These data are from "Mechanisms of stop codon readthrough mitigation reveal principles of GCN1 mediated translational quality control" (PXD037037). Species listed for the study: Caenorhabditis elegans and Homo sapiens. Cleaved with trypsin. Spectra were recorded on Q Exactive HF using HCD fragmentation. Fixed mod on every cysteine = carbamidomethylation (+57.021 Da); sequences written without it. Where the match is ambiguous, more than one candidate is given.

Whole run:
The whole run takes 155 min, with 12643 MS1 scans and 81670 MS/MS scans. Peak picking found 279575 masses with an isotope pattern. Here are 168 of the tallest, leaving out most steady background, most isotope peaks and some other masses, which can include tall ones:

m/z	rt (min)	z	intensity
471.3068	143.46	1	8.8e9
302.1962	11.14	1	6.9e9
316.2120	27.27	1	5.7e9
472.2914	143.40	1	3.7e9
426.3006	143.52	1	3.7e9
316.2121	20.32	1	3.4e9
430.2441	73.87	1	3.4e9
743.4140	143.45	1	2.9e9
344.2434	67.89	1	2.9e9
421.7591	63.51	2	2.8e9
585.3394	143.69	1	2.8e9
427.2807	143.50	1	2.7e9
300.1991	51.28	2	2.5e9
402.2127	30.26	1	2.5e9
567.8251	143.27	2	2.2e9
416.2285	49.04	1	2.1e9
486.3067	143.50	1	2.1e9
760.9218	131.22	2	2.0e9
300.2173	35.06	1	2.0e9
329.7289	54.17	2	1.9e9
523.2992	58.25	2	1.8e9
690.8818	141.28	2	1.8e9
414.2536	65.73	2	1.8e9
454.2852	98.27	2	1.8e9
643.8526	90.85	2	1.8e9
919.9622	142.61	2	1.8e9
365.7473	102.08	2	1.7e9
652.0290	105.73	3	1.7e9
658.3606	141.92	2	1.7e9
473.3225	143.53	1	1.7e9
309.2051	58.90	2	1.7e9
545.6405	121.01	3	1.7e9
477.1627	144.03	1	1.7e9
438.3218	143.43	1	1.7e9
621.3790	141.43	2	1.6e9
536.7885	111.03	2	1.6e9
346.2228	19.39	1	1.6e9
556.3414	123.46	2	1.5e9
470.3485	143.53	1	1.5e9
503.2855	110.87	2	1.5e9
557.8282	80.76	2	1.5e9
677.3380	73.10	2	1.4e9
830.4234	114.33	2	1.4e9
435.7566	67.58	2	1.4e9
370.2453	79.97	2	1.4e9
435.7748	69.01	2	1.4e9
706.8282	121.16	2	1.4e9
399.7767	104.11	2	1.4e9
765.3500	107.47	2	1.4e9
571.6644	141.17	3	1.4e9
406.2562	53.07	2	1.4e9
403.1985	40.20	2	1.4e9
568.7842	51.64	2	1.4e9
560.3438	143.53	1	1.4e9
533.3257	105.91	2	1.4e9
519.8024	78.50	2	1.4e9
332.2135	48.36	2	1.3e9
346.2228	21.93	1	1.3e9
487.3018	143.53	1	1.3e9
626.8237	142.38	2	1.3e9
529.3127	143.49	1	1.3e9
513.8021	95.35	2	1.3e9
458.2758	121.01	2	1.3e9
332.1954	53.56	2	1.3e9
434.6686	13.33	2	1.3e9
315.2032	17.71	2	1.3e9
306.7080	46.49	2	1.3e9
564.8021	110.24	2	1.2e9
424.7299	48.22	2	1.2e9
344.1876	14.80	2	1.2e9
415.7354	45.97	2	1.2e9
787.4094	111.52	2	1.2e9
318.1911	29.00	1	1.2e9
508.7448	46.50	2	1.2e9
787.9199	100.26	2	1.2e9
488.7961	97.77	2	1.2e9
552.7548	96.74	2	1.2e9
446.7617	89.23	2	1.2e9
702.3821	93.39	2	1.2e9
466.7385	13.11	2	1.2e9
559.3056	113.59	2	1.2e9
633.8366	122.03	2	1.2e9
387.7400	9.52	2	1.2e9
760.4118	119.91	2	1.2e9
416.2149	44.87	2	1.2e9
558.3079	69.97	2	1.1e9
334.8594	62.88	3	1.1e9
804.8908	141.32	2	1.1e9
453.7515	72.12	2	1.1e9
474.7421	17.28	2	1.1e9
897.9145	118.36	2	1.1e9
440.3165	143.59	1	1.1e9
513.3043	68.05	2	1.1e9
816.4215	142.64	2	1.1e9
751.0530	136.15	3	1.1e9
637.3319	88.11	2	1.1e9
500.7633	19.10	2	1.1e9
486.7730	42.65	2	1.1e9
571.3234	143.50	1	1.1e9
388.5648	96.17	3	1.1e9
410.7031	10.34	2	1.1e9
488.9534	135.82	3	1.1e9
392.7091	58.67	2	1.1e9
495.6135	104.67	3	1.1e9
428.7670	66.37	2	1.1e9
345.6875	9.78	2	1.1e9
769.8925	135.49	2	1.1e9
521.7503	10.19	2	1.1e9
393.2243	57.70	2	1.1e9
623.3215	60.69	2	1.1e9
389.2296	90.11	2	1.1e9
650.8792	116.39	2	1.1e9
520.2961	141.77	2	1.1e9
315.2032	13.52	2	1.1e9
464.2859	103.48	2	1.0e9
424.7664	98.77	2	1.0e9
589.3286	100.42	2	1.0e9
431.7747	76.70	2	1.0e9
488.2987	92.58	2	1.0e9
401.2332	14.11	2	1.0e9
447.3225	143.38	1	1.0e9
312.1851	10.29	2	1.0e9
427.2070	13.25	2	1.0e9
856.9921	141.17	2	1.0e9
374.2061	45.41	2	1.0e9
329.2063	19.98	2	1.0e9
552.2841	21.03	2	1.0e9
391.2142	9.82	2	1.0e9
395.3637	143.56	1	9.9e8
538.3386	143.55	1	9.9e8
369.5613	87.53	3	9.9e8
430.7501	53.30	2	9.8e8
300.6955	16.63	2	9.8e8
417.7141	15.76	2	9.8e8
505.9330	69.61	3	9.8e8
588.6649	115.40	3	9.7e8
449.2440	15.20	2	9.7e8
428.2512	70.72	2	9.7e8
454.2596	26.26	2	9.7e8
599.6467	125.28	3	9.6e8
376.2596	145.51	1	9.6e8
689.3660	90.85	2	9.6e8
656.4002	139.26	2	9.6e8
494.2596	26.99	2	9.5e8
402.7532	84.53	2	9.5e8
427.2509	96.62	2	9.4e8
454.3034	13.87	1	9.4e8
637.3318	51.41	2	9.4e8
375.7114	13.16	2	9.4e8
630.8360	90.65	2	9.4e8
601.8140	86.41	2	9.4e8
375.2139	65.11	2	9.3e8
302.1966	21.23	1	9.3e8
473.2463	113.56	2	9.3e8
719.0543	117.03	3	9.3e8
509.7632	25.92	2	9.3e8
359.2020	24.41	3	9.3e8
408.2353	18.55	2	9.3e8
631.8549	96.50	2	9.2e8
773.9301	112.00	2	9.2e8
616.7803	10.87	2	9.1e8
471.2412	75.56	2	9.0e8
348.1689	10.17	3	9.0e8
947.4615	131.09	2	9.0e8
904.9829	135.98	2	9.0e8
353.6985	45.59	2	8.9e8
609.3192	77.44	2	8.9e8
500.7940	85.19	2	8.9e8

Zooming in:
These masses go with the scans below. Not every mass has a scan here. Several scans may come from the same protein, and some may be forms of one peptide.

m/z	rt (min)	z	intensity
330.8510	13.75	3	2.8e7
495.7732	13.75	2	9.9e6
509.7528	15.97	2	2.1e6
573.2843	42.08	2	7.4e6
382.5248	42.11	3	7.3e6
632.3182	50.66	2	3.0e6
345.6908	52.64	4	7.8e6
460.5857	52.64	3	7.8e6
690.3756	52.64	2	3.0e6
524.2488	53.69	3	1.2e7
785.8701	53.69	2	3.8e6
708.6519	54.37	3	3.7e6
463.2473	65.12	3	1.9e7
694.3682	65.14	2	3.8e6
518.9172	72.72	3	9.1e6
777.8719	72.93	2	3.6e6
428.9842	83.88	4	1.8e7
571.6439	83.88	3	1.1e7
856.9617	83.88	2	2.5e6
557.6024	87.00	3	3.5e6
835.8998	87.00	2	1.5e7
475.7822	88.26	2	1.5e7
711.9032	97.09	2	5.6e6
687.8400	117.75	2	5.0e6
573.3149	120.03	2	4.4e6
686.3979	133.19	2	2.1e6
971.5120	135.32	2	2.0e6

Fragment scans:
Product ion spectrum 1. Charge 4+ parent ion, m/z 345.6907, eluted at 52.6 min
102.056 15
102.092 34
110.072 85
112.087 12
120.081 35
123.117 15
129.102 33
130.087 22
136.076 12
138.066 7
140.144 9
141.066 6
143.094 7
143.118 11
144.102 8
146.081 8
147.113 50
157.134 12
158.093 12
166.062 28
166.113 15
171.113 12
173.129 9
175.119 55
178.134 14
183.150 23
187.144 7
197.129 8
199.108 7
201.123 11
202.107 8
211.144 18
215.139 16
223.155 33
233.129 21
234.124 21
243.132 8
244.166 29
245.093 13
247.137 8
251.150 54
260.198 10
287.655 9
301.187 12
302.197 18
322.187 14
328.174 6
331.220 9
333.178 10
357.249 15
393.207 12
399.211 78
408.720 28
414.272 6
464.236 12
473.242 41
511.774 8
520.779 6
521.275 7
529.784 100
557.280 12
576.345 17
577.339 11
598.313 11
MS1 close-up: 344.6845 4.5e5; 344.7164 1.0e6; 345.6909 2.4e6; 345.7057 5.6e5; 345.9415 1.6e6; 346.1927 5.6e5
Peptide matches: {"ALHLEELNERR": "high, 99%"}
Protein: Eukaryotic translation initiation factor 3 subunit A (egl-45, P34339)
Peaks accounted for:
175.119  y1
331.220  y2
166.113  y2++
287.655  y4++
408.720  y6++
473.242  y7++
529.784  y8++
598.313  y9++
399.211  y9+++
322.187  b3
158.093  y1-NH3
557.280  y4-NH3
464.236  y7-H2O++
520.779  y8-H2O++
521.275  y8-NH3++
157.134  a2
215.139  int(LE-CO)
223.155  int(LH-CO)
243.132  int(LE)
251.150  int(LH)
102.056  E immonium
110.072  H immonium
112.087  R-NH3 immonium

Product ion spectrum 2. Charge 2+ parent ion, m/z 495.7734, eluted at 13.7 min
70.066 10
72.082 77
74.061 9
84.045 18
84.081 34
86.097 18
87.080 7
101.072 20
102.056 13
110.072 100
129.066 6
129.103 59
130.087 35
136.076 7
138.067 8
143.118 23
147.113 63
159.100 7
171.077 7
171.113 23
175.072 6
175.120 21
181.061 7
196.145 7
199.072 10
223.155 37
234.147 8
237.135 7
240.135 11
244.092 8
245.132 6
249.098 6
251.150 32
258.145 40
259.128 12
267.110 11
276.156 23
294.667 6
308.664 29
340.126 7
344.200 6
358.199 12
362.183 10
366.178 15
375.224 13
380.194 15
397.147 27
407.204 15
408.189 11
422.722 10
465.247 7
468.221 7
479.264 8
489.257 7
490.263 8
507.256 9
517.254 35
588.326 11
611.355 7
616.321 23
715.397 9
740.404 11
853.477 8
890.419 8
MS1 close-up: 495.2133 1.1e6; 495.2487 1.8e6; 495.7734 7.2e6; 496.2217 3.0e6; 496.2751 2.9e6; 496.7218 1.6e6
Peptide matches: {"HLEHVVEK": "high, 99%"}
Protein: Fatty acid synthase (fasn-1, P91871)
Peaks accounted for:
147.113  y1
276.156  y2
375.224  y3
611.355  y5
740.404  y6
853.477  y7
251.150  b2
380.194  b3
517.254  b4
259.128  b4++
616.321  b5
308.664  b5++
715.397  b6
358.199  b6++
422.722  b7++
129.103  y1-H2O
130.087  y1-NH3
258.145  y2-H2O
362.183  b3-H2O
223.155  a2
489.257  a4
588.326  a5
237.135  int(HV)
249.098  int(EH-H2O)
267.110  int(EH)
366.178  int(EHV)
465.247  int(EHVV)
479.264  int(LEHV)
72.082  V immonium
84.045  E-H2O immonium
84.081  K-NH3 immonium
86.097  L/I immonium
102.056  E immonium
110.072  H immonium

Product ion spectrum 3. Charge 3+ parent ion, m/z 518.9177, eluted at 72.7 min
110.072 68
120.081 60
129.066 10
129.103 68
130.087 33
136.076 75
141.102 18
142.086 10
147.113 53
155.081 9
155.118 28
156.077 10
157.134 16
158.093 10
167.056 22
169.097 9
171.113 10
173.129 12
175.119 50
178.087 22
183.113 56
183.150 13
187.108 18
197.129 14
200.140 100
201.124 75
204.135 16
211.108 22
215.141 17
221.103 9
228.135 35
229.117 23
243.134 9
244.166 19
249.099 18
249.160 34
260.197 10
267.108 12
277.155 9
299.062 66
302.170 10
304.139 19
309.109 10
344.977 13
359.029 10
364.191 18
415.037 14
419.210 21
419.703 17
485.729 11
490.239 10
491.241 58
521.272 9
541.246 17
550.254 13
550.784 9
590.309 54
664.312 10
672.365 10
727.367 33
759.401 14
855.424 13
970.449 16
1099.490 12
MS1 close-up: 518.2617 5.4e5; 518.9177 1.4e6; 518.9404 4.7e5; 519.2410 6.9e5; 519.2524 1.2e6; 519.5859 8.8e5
Peptide matches: {"NLDIEDQHVANMR": "high, 99%"}
Protein: Eukaryotic translation initiation factor 3 subunit A (egl-45, P34339)
Peaks accounted for:
175.119  y1
491.241  y4
590.309  y5
727.367  y6
364.191  y6++
855.424  y7
970.449  y8
485.729  y8++
1099.490  y9
550.254  y9++
664.312  y11++
228.135  b2
158.093  y1-NH3
419.703  y7-NH3++
541.246  y9-H2O++
211.108  b2-NH3
200.140  a2
110.072  H immonium

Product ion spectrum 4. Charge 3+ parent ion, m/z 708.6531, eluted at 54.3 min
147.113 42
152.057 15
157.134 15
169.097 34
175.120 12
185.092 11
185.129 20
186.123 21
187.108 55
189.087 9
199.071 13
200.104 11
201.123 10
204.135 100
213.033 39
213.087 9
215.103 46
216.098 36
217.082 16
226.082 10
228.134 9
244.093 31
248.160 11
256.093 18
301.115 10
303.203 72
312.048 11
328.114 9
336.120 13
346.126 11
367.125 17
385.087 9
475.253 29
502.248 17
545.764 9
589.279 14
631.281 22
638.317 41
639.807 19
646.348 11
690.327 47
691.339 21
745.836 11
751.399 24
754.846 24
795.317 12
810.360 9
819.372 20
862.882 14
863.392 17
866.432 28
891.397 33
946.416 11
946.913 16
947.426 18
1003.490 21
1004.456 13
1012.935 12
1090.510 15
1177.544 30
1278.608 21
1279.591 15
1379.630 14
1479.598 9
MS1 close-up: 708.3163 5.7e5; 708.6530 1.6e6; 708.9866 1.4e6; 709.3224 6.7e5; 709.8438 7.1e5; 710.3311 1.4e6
Peptide matches: {"VDQGSEETTSSHDIYGDVGK": "high, 99%"}
Protein: Serine palmitoyltransferase 2 (sptl-2, Q20375)
Peaks accounted for:
147.113  y1
204.135  y2
303.203  y3
475.253  y5
638.317  y6
751.399  y7
866.432  y8
1003.490  y9
502.248  y9++
1090.510  y10
545.764  y10++
1177.544  y11
589.279  y11++
1278.608  y12
639.807  y12++
1379.630  y13
690.327  y13++
754.846  y14++
819.372  y15++
862.882  y16++
891.397  y17++
1012.935  y19++
215.103  b2
186.123  y2-H2O
631.281  y12-NH3++
745.836  y14-H2O++
810.360  y15-H2O++
946.416  y18-H2O++
946.913  y18-NH3++
187.108  a2
189.087  int(TS)
199.071  int(SE-H2O)
216.098  int(DQ-CO)
217.082  int(SE)
244.093  int(DQ)
301.115  int(DQG)
328.114  int(SEE-H2O)
336.120  int(YGD)
346.126  int(SEE)

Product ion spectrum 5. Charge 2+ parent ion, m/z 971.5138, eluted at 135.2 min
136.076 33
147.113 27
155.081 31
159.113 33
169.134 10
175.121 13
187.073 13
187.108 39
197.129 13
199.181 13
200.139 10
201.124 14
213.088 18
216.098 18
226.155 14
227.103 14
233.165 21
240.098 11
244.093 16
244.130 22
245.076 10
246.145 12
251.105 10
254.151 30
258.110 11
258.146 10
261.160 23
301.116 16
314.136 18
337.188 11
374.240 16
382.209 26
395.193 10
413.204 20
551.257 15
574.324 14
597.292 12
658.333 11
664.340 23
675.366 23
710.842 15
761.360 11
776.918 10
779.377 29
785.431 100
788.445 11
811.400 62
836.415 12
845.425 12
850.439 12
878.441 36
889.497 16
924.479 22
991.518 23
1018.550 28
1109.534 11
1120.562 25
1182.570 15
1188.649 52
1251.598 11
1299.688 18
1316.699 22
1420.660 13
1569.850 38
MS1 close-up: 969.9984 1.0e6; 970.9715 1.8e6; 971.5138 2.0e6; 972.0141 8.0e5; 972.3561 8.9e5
Peptide matches: {"SVGEPGVQGLETLTAENLK": "high, 99%"}
Protein: Aspartate dehydrogenase domain-containing protein (CELE_F17C8.9, C0P278)
Peaks accounted for:
147.113  y1
374.240  y3
574.324  y5
675.366  y6
788.445  y7
889.497  y8
1018.550  y9
1188.649  y11
1316.699  y12
1569.850  y15
785.431  y15++
187.108  b2
244.130  b3
811.400  b9
924.479  b10
658.333  y6-NH3
1299.688  y12-NH3
776.918  y15-NH3++
159.113  a2
155.081  int(PG)
187.073  int(GE)
216.098  int(EN-CO)
227.103  int(EP)
244.093  int(EN)
254.151  int(PGV)
382.209  int(PGVQ)

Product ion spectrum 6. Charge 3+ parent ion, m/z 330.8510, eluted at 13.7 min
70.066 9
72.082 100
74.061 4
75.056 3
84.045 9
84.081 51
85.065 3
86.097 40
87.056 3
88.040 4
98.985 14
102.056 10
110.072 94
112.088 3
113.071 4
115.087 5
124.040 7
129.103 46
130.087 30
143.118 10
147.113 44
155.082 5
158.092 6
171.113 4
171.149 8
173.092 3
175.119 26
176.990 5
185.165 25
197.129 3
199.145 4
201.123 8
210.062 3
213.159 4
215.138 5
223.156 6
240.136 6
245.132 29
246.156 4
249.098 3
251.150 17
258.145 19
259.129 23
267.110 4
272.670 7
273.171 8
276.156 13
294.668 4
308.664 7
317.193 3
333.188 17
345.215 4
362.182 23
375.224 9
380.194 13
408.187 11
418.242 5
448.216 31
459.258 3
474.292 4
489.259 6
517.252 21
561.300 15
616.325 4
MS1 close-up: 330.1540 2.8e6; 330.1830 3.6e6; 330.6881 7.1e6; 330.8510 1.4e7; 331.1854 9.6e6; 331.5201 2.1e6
Same neutral mass as scan 2, at another charge and at about the same time. Recurring here: that scan's b3, b4, b4++, b5, b5++, y1, y2 and y3.
Peptide matches: {"HLEHVVEK": "high, 99%"}
Protein: Fatty acid synthase (fasn-1, P91871)
Peaks accounted for:
147.113  y1
74.061  y1++
276.156  y2
375.224  y3
474.292  y4
251.150  b2
380.194  b3
517.252  b4
259.129  b4++
616.325  b5
308.664  b5++
129.103  y1-H2O
130.087  y1-NH3
258.145  y2-H2O
418.242  y7-H2O++
362.182  b3-H2O
223.156  a2
489.259  a4
171.149  int(VV-CO)
199.145  int(VV)
249.098  int(EH-H2O)
267.110  int(EH)
72.082  V immonium
84.045  E-H2O immonium
84.081  K-NH3 immonium
86.097  L/I immonium
102.056  E immonium
110.072  H immonium

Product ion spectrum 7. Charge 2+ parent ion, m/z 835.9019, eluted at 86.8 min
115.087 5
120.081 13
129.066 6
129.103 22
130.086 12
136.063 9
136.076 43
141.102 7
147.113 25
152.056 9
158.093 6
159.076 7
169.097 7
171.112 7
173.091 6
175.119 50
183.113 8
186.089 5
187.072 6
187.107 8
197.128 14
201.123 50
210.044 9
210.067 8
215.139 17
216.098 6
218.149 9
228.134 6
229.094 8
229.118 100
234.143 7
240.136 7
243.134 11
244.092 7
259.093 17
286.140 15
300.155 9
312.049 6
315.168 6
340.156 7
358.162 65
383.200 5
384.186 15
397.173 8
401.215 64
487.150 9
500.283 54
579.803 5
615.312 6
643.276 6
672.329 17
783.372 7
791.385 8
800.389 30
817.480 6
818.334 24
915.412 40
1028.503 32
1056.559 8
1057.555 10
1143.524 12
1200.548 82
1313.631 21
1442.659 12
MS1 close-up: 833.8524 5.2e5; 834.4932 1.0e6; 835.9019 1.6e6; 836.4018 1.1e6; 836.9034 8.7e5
Peptide matches: {"VEEIGDLDQGDVPER": "high, 99%"}
Protein: Eukaryotic translation initiation factor 3 subunit A (egl-45, P34339)
Peaks accounted for:
175.119  y1
401.215  y3
500.283  y4
615.312  y5
672.329  y6
800.389  y7
915.412  y8
1028.503  y9
1143.524  y10
1200.548  y11
1313.631  y12
1442.659  y13
229.118  b2
358.162  b3
158.093  y1-NH3
383.200  y3-H2O
384.186  y3-NH3
783.372  y7-NH3
340.156  b3-H2O
201.123  a2
171.112  int(IG)
186.089  int(QG)
197.128  int(VP)
215.139  int(EI-CO)
216.098  int(DQ-CO)
243.134  int(EI)
244.092  int(DQ)
259.093  int(EE)
286.140  int(IGD)
300.155  int(EIG)

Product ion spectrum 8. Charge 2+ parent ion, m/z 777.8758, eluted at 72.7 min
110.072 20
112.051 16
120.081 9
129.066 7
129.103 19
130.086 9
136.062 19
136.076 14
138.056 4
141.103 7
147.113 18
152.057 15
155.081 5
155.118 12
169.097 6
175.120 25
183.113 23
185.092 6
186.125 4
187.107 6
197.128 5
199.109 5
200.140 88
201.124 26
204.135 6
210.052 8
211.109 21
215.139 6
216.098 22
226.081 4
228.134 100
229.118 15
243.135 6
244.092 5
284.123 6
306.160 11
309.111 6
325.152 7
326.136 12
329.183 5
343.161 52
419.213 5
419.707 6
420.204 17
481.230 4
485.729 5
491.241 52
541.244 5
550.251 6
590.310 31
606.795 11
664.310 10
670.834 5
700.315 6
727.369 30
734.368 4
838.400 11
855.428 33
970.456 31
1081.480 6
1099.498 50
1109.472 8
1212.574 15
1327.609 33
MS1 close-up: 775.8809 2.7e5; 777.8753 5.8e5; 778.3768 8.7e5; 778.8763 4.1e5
Same neutral mass as scan 3, in a different charge state and at about the same time. Shared peaks include that scan's y5, y6, y7, y8, y8++, y9, y9++ and y11++.
Peptide matches: {"NLDIEDQHVANMR": "high, 99%"}
Protein: Eukaryotic translation initiation factor 3 subunit A (egl-45, P34339)
Peaks accounted for:
175.120  y1
306.160  y2
420.204  y3
491.241  y4
590.310  y5
727.369  y6
855.428  y7
970.456  y8
485.729  y8++
1099.498  y9
550.251  y9++
1212.574  y10
606.795  y10++
1327.609  y11
664.310  y11++
228.134  b2
343.161  b3
700.315  b6
838.400  y7-NH3
419.707  y7-NH3++
1081.480  y9-H2O
541.244  y9-H2O++
211.109  b2-NH3
325.152  b3-H2O
326.136  b3-NH3
200.140  a2
201.124  int(LD-CO)
215.139  int(IE-CO)
216.098  int(DQ-CO)
229.118  int(LD)
243.135  int(IE)
244.092  int(DQ)
110.072  H immonium

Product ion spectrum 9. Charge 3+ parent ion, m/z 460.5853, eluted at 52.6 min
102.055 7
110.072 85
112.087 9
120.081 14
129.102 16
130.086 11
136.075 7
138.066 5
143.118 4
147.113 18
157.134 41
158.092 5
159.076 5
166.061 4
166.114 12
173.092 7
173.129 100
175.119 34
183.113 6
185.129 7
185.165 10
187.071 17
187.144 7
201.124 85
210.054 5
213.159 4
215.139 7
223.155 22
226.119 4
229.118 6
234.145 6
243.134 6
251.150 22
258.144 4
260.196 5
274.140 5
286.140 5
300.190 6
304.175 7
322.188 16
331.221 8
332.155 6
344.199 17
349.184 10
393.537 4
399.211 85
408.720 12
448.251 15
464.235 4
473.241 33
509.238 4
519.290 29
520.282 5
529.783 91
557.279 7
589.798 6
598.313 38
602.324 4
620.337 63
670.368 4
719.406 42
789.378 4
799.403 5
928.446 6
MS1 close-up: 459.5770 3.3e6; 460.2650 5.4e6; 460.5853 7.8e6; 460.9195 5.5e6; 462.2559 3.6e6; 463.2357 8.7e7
Same neutral mass as scan 1, at another charge and at about the same time. Shared peaks include that scan's y1, y2, y2++, y6++, y7++, y8++, y9++ and y9+++.
Peptide matches: {"ALHLEELNERR": "high, 99%"}
Protein: Eukaryotic translation initiation factor 3 subunit A (egl-45, P34339)
Peaks accounted for:
175.119  y1
331.221  y2
166.114  y2++
344.199  y5++
408.720  y6++
473.241  y7++
529.783  y8++
598.313  y9++
399.211  y9+++
185.129  b2
322.188  b3
158.092  y1-NH3
557.279  y4-NH3
670.368  y5-NH3
799.403  y6-NH3
928.446  y7-NH3
464.235  y7-H2O++
589.798  y9-NH3++
304.175  b3-H2O
157.134  a2
509.238  int(HLEE)
102.055  E immonium
110.072  H immonium
112.087  R-NH3 immonium

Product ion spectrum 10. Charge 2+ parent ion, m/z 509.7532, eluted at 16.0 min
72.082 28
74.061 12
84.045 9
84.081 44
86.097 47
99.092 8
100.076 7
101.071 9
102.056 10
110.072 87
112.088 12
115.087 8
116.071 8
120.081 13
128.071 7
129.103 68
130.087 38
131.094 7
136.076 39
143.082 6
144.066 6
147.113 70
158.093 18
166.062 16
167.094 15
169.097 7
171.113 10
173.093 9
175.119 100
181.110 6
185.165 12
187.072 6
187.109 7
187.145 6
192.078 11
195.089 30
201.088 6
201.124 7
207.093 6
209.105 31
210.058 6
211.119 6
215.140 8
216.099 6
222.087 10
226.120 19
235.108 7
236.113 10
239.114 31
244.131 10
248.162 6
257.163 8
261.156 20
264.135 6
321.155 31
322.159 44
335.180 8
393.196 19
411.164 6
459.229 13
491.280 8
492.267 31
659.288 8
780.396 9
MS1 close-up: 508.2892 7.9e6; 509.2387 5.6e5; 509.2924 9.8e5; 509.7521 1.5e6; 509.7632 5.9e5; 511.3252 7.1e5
Peptide matches: {"THGDTFVNK": "high, 99%"}
Protein: BCAS3 WD40 domain-containing protein (CELE_F56C9.10, A0A486WY26)
Peaks accounted for:
147.113  y1
261.156  y2
780.396  y7
459.229  y8++
239.114  b2
411.164  b4
659.288  b6
129.103  y1-H2O
130.087  y1-NH3
244.131  y2-NH3
74.061  a1
211.119  a2
72.082  V immonium
84.081  K-NH3 immonium
110.072  H immonium
120.081  F immonium

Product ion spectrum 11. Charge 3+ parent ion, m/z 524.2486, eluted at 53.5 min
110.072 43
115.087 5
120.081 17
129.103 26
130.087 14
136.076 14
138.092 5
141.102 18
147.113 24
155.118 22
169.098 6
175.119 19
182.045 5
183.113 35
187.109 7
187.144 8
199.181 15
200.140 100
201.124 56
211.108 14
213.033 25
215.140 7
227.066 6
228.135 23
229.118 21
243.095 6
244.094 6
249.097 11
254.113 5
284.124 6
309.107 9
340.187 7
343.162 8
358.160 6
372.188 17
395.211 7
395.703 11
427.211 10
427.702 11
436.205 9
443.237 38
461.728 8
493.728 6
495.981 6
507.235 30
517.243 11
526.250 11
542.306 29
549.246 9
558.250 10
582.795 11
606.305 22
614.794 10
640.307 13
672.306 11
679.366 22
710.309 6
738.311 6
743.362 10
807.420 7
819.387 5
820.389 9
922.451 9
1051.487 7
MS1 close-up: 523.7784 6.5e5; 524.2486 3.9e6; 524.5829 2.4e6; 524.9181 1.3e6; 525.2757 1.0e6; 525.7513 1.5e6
Compared with scan 8, the neutral mass is about 15.99 Da heavier. Shared peaks include scan 8's b2, b3 and y1. Shifted by that mass, divided by the ion's charge: scan 8's y4 to 507.235, y5 to 606.305, y6 to 743.362, y8++ to 493.728, y9++ to 558.250.
Peptide matches: {"NLDIEDQHVANM(ox)R": "high, 99%"}
Protein: Eukaryotic translation initiation factor 3 subunit A (egl-45, P34339)
Peaks accounted for:
175.119  y1
507.235  y4
606.305  y5
743.362  y6
372.188  y6++
493.728  y8++
558.250  y9++
614.794  y10++
672.306  y11++
228.135  b2
343.162  b3
443.237  y4-CH4SO
542.306  y5-CH4SO
679.366  y6-CH4SO
340.187  y6-CH4SO++
807.420  y7-CH4SO
427.702  y7-NH3++
922.451  y8-CH4SO
461.728  y8-CH4SO++
1051.487  y9-CH4SO
526.250  y9-CH4SO++
549.246  y9-H2O++
582.795  y10-CH4SO++
640.307  y11-CH4SO++
211.108  b2-NH3
200.140  a2
358.160  int(DIE)
110.072  H immonium

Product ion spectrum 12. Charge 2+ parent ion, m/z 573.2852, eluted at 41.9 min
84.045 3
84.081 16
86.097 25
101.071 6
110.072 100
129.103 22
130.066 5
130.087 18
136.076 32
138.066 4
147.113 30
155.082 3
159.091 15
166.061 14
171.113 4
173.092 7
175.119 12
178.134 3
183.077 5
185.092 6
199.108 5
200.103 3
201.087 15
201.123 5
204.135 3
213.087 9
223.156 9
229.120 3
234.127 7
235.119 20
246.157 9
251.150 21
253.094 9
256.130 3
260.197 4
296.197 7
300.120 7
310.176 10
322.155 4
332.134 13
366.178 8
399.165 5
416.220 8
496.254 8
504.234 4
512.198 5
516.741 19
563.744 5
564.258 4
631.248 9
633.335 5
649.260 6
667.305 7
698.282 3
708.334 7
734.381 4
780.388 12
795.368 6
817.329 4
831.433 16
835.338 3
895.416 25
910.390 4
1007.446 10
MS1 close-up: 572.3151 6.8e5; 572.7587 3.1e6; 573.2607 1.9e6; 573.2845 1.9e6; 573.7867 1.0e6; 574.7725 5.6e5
Peptide matches: {"LHDLYEEAR": "high, 99%"}
Protein: Eukaryotic translation initiation factor 3 subunit A (egl-45, P34339)
Peaks accounted for:
175.119  y1
246.157  y2
667.305  y5
780.388  y6
895.416  y7
516.741  y8++
251.150  b2
366.178  b3
223.156  a2
173.092  int(EA-CO)
183.077  int(EA-H2O)
201.087  int(EA)
201.123  int(DL-CO)
229.120  int(DL)
253.094  int(HD)
84.045  E-H2O immonium
86.097  L/I immonium
110.072  H immonium
136.076  Y immonium
Likely co-fragmented peptide: HPDSPDWYK [z=2] - y1 147.113, b2 235.119, y2 310.176, y3 496.254, b6 649.260, y5 708.334, y6 795.368, b7 835.338, y7 910.390, y8 1007.446

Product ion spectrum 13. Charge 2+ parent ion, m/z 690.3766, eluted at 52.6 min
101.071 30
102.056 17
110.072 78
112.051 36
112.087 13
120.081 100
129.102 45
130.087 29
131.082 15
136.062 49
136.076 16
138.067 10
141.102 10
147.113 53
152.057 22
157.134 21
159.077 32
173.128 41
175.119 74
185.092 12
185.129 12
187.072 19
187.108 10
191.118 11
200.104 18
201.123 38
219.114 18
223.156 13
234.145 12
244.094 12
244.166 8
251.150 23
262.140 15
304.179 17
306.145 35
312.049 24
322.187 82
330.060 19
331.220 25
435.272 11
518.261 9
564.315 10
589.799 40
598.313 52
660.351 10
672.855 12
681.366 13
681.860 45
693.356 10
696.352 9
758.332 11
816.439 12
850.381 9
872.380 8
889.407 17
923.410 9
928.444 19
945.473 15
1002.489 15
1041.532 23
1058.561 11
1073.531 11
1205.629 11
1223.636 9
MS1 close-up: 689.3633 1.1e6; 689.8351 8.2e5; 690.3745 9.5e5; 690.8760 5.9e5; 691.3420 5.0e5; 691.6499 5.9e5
The same neutral mass as scan 9, at another charge and at about the same time. Shared peaks include that scan's b2, b3, y1, y2 and y9++.
Peptide matches: {"ALHLEELNERR": "high, 99%"}
Protein: Eukaryotic translation initiation factor 3 subunit A (egl-45, P34339)
Peaks accounted for:
175.119  y1
331.220  y2
816.439  y6
945.473  y7
1058.561  y8
598.313  y9++
185.129  b2
322.187  b3
435.272  b4
564.315  b5
693.356  b6
1205.629  b10
928.444  y7-NH3
1041.532  y8-NH3
589.799  y9-NH3++
304.179  b3-H2O
157.134  a2
681.366  prec-H2O++
681.860  prec-NH3++
102.056  E immonium
110.072  H immonium
112.087  R-NH3 immonium

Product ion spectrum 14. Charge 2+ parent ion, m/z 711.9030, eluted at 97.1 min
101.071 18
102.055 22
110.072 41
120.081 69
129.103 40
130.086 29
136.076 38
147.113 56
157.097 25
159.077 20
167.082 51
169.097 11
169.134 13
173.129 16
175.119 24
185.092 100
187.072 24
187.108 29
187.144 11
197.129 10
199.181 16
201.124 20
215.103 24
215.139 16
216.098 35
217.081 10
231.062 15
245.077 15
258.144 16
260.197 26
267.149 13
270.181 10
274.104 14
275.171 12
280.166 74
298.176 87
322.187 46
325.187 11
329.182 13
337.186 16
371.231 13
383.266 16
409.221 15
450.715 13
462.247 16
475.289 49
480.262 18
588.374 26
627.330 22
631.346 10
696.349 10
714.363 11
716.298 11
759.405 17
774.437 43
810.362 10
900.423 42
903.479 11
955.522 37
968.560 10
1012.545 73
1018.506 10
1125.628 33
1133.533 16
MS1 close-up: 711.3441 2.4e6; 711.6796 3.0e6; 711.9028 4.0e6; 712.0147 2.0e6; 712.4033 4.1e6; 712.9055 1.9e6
Peptide matches: {"PSILGPVQQEVQK": "high, 99%"}
Protein: Alpha-(1,6)-fucosyltransferase (fut-8, G5EFE7)
Peaks accounted for:
147.113  y1
275.171  y2
631.346  y5
759.405  y6
955.522  y8
1012.545  y9
1125.628  y10
185.092  b2
298.176  b3
129.103  y1-H2O
130.086  y1-NH3
258.144  y2-NH3
167.082  b2-H2O
280.166  b3-H2O
157.097  a2
270.181  a3
169.134  int(PV-CO)
173.129  int(SI-CO)
197.129  int(PV)
201.124  int(SI)
325.187  int(PVQ)
371.231  int(SILG)
101.071  Q immonium
102.055  E immonium

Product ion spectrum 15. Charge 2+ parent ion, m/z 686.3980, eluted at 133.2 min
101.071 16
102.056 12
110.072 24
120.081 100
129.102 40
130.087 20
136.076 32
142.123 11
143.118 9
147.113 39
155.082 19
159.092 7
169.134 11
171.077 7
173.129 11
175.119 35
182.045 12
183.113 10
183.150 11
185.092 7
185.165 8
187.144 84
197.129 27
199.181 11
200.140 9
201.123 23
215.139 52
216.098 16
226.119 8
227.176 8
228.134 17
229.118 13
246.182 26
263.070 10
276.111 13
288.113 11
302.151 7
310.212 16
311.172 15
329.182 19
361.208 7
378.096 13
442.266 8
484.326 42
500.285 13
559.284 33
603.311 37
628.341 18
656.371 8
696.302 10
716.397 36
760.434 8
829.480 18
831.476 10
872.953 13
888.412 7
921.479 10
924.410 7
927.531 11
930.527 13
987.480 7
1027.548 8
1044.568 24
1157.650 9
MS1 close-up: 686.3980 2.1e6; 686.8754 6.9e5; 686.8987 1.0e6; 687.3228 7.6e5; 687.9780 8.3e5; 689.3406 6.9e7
Peptide matches: {"LTINTLLGNADVK": "high, 99%"}
Protein: Cullin-3 (cul-3, Q17391)
Peaks accounted for:
147.113  y1
246.182  y2
361.208  y3
603.311  y6
716.397  y7
829.480  y8
930.527  y9
1044.568  y10
1157.650  y11
215.139  b2
442.266  b4
129.102  y1-H2O
130.087  y1-NH3
1027.548  y10-NH3
197.129  b2-H2O
310.212  b3-H2O
187.144  a2
311.172  int(TIN-H2O)
329.182  int(TIN)

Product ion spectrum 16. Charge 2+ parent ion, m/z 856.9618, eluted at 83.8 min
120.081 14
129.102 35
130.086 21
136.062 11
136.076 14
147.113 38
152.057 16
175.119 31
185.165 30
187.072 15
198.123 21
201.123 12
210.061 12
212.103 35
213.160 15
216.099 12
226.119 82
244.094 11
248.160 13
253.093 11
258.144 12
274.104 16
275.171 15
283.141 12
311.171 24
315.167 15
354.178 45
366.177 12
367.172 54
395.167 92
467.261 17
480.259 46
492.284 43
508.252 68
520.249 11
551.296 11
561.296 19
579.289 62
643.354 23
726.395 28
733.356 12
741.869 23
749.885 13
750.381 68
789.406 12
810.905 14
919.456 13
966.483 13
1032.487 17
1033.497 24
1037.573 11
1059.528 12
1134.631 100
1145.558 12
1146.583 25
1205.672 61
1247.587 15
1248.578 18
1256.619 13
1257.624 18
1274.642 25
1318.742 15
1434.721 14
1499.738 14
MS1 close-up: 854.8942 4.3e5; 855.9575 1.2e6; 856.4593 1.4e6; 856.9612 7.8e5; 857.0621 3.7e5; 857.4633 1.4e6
Peptide matches: {"AADHIAPPITPHPFTK": "high, 99%"}
Protein: Fatty acid synthase (fasn-1, P91871)
Peaks accounted for:
147.113  y1
248.160  y2
492.284  y4
726.395  y6
1037.573  y9
1134.631  y10
1205.672  y11
1318.742  y12
395.167  b4
508.252  b5
579.289  b6
129.102  y1-H2O
130.086  y1-NH3
367.172  a4
480.259  a5
551.296  a6
366.177  int(DHI)
643.354  int(PPITPH)
120.081  F immonium

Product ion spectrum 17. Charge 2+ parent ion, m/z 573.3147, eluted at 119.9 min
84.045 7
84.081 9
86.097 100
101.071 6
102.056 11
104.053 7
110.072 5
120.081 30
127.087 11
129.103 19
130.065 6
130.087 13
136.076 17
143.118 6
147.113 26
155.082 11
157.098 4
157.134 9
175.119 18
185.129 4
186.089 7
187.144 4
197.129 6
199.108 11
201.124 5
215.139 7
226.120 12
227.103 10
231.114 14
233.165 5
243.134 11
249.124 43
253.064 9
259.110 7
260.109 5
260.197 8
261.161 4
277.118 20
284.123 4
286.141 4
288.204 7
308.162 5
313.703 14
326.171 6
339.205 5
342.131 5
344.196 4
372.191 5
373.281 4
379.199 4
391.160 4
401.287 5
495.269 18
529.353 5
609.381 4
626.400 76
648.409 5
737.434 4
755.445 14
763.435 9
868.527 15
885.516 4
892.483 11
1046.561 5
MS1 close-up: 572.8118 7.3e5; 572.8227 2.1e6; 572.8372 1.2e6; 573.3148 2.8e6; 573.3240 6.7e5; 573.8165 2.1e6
Peptide matches: {"VGPEDFQLLK": "high, 99%"}
Protein: Ribosomal protein S6 kinase beta (rsks-1, Q9NAH6)
Peaks accounted for:
147.113  y1
260.197  y2
373.281  y3
648.409  y5
763.435  y6
892.483  y7
495.269  y8++
1046.561  y9
157.098  b2
130.087  y1-NH3
129.103  a2
284.123  int(GPE)
342.131  int(PED)
391.160  int(DFQ)
84.045  E-H2O immonium
84.081  K-NH3 immonium
86.097  L/I immonium
101.071  Q immonium
102.056  E immonium
120.081  F immonium

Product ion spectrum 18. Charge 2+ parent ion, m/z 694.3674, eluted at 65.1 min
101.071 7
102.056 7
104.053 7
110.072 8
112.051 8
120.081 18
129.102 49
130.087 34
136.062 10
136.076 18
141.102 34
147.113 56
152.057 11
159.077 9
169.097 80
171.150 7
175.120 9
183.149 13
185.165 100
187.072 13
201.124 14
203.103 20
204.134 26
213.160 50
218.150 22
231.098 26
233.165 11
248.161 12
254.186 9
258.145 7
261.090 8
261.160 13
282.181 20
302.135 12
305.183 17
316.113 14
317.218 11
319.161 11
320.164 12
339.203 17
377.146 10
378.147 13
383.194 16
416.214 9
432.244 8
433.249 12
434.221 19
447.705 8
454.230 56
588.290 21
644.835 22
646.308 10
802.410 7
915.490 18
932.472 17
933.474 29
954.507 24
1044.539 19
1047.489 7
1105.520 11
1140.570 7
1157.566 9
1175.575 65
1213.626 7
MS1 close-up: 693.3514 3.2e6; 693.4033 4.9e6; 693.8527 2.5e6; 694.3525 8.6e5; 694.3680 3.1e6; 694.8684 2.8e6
Peptide matches: {"VIMEIRPDEGTK": "high, 99%"}
Protein: Fatty acid synthase (fasn-1, P91871)
Peaks accounted for:
147.113  y1
248.161  y2
305.183  y3
434.221  y4
646.308  y6
802.410  y7
915.490  y8
1044.539  y9
1175.575  y10
588.290  y10++
644.835  y11++
213.160  b2
954.507  b8
1140.570  b10
129.102  y1-H2O
130.087  y1-NH3
416.214  y4-H2O
1157.566  y10-H2O
185.165  a2
159.077  int(GT)
187.072  int(EG)
261.090  int(ME)
102.056  E immonium
104.053  M immonium

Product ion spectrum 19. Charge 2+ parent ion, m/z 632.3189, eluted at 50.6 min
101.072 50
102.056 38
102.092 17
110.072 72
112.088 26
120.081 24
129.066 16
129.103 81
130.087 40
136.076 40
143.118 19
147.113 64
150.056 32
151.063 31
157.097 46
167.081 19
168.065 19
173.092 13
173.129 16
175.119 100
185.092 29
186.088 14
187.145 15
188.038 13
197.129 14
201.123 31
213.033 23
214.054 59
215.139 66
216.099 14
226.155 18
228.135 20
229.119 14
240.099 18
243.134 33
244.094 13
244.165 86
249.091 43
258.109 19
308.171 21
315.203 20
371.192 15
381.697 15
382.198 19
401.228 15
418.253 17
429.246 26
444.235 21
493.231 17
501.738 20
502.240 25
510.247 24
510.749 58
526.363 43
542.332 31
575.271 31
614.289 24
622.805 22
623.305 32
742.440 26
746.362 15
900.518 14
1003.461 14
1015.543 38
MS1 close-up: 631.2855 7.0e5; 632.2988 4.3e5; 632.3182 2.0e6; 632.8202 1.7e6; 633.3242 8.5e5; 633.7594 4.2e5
Peptide matches: {"TM(ox)DGTTVLNAPK": "high, 99%"}
Protein: Charged multivesicular body protein 1b (did-2, Q9TXI3)
Peaks accounted for:
147.113  y1
244.165  y2
315.203  y3
429.246  y4
542.332  y5
742.440  y7
900.518  y9
1015.543  y10
249.091  b2
129.103  y1-H2O
130.087  y1-NH3
226.155  y2-H2O
185.092  b2-CH4SO
623.305  prec-H2O++

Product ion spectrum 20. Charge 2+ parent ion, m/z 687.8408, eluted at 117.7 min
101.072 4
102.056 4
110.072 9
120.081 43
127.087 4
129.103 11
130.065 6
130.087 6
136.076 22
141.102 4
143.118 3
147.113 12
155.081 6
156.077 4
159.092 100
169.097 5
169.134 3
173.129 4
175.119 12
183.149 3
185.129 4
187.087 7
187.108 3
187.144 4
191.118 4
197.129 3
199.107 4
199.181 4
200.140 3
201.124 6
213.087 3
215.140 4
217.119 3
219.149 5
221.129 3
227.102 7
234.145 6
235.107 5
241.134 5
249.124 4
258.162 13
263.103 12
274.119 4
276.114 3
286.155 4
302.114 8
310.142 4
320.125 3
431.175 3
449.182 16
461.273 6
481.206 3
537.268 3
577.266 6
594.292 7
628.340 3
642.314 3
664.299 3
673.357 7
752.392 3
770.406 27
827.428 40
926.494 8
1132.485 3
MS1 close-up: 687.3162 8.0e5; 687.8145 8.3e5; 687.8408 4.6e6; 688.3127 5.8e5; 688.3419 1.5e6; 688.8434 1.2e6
Peptide matches: {"FDWVGPPDNLSK": "high, 99%"}
Protein: COA8 family protein Y39B6A.34, mitochondrial (Y39B6A.34, Q8MYM9)
Peaks accounted for:
147.113  y1
234.145  y2
461.273  y4
673.357  y6
770.406  y7
827.428  y8
926.494  y9
263.103  b2
449.182  b3
129.103  y1-H2O
130.087  y1-NH3
217.119  y2-NH3
752.392  y7-H2O
431.175  b3-H2O
235.107  a2
127.087  int(GP-CO)
155.081  int(GP)
173.129  int(LS-CO)
201.124  int(LS)
213.087  int(PD)
258.162  int(WV-CO)
274.119  int(DW-CO)
286.155  int(WV)
302.114  int(DW)
310.142  int(PPD)
537.268  int(PPDNL)
120.081  F immonium
159.092  W immonium

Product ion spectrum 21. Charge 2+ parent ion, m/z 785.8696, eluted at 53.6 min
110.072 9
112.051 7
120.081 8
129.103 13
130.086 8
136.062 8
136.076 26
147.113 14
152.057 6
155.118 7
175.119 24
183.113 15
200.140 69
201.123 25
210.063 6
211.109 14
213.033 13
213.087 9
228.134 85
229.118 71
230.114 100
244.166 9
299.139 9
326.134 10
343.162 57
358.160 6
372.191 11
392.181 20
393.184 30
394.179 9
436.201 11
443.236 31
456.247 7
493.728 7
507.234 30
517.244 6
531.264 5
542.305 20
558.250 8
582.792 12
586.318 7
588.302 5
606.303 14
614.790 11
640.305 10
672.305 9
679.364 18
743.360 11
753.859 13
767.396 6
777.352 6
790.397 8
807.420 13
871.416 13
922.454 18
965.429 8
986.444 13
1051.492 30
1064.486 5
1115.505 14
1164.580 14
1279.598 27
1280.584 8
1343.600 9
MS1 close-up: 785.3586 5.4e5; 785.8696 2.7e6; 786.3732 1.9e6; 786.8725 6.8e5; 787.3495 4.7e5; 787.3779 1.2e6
The same neutral mass as scan 11, in a different charge state and at about the same time. Shared peaks include that scan's y1, y4, y5, y6, y8++, y9++, y10++ and y11++.
Peptide matches: {"NLDIEDQHVANM(ox)R": "high, 99%"}
Protein: Eukaryotic translation initiation factor 3 subunit A (egl-45, P34339)
Peaks accounted for:
175.119  y1
436.201  y3
507.234  y4
606.303  y5
743.360  y6
871.416  y7
986.444  y8
493.728  y8++
1115.505  y9
558.250  y9++
614.790  y10++
1343.600  y11
672.305  y11++
228.134  b2
343.162  b3
456.247  b4
965.429  b8
443.236  y4-CH4SO
542.305  y5-CH4SO
679.364  y6-CH4SO
807.420  y7-CH4SO
922.454  y8-CH4SO
1051.492  y9-CH4SO
1164.580  y10-CH4SO
582.792  y10-CH4SO++
1279.598  y11-CH4SO
640.305  y11-CH4SO++
211.109  b2-NH3
326.134  b3-NH3
200.140  a2
777.352  prec-NH3++
201.123  int(LD-CO)
229.118  int(LD)
358.160  int(DIE)
110.072  H immonium

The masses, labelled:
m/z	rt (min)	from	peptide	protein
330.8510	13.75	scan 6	HLEHVVEK	fasn-1
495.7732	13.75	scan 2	HLEHVVEK	fasn-1
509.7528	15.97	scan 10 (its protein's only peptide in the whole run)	THGDTFVNK	BCAS3 WD40 domain-containing protein (A0A486WY26) (rests on one peptide)
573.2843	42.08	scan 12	LHDLYEEAR	egl-45
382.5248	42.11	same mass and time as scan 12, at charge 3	LHDLYEEAR	egl-45
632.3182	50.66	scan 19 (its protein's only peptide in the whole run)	TM(ox)DGTTVLNAPK	did-2 (rests on one peptide)
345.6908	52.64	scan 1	ALHLEELNERR	egl-45
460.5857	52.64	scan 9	ALHLEELNERR	egl-45
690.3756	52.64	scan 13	ALHLEELNERR	egl-45
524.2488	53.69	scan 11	NLDIEDQHVANM(ox)R	egl-45
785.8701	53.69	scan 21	NLDIEDQHVANM(ox)R	egl-45
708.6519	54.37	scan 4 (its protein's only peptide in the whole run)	VDQGSEETTSSHDIYGDVGK	sptl-2 (rests on one peptide)
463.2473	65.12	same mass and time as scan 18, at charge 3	VIMEIRPDEGTK	fasn-1
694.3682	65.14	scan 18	VIMEIRPDEGTK	fasn-1
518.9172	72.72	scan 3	NLDIEDQHVANMR	egl-45
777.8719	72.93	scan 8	NLDIEDQHVANMR	egl-45
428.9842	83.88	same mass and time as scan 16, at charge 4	AADHIAPPITPHPFTK	fasn-1
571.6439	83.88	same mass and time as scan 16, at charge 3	AADHIAPPITPHPFTK	fasn-1
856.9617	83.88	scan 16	AADHIAPPITPHPFTK	fasn-1
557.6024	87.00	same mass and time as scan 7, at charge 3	VEEIGDLDQGDVPER	egl-45
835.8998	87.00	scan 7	VEEIGDLDQGDVPER	egl-45
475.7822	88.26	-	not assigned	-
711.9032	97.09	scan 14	PSILGPVQQEVQK	fut-8
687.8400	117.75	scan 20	FDWVGPPDNLSK	Y39B6A.34
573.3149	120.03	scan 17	VGPEDFQLLK	rsks-1
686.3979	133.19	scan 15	LTINTLLGNADVK	cul-3
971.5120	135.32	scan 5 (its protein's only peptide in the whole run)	SVGEPGVQGLETLTAENLK	Aspartate dehydrogenase domain-containing protein (C0P278) (rests on one peptide)

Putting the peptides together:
- Scans 1, 3, 7, 8, 9, 11, 12, 13 and 21: 4 peptides of Eukaryotic translation initiation factor 3 subunit A (egl-45, P34339). These scans cover residues 113-127, 351-363, 712-722 and 735-743 of its 1076 residues.
- Scans 2, 6, 16 and 18: 3 peptides of Fatty acid synthase (fasn-1, P91871). These scans cover residues 442-457, 1109-1116 and 1945-1956 of its 2613 residues.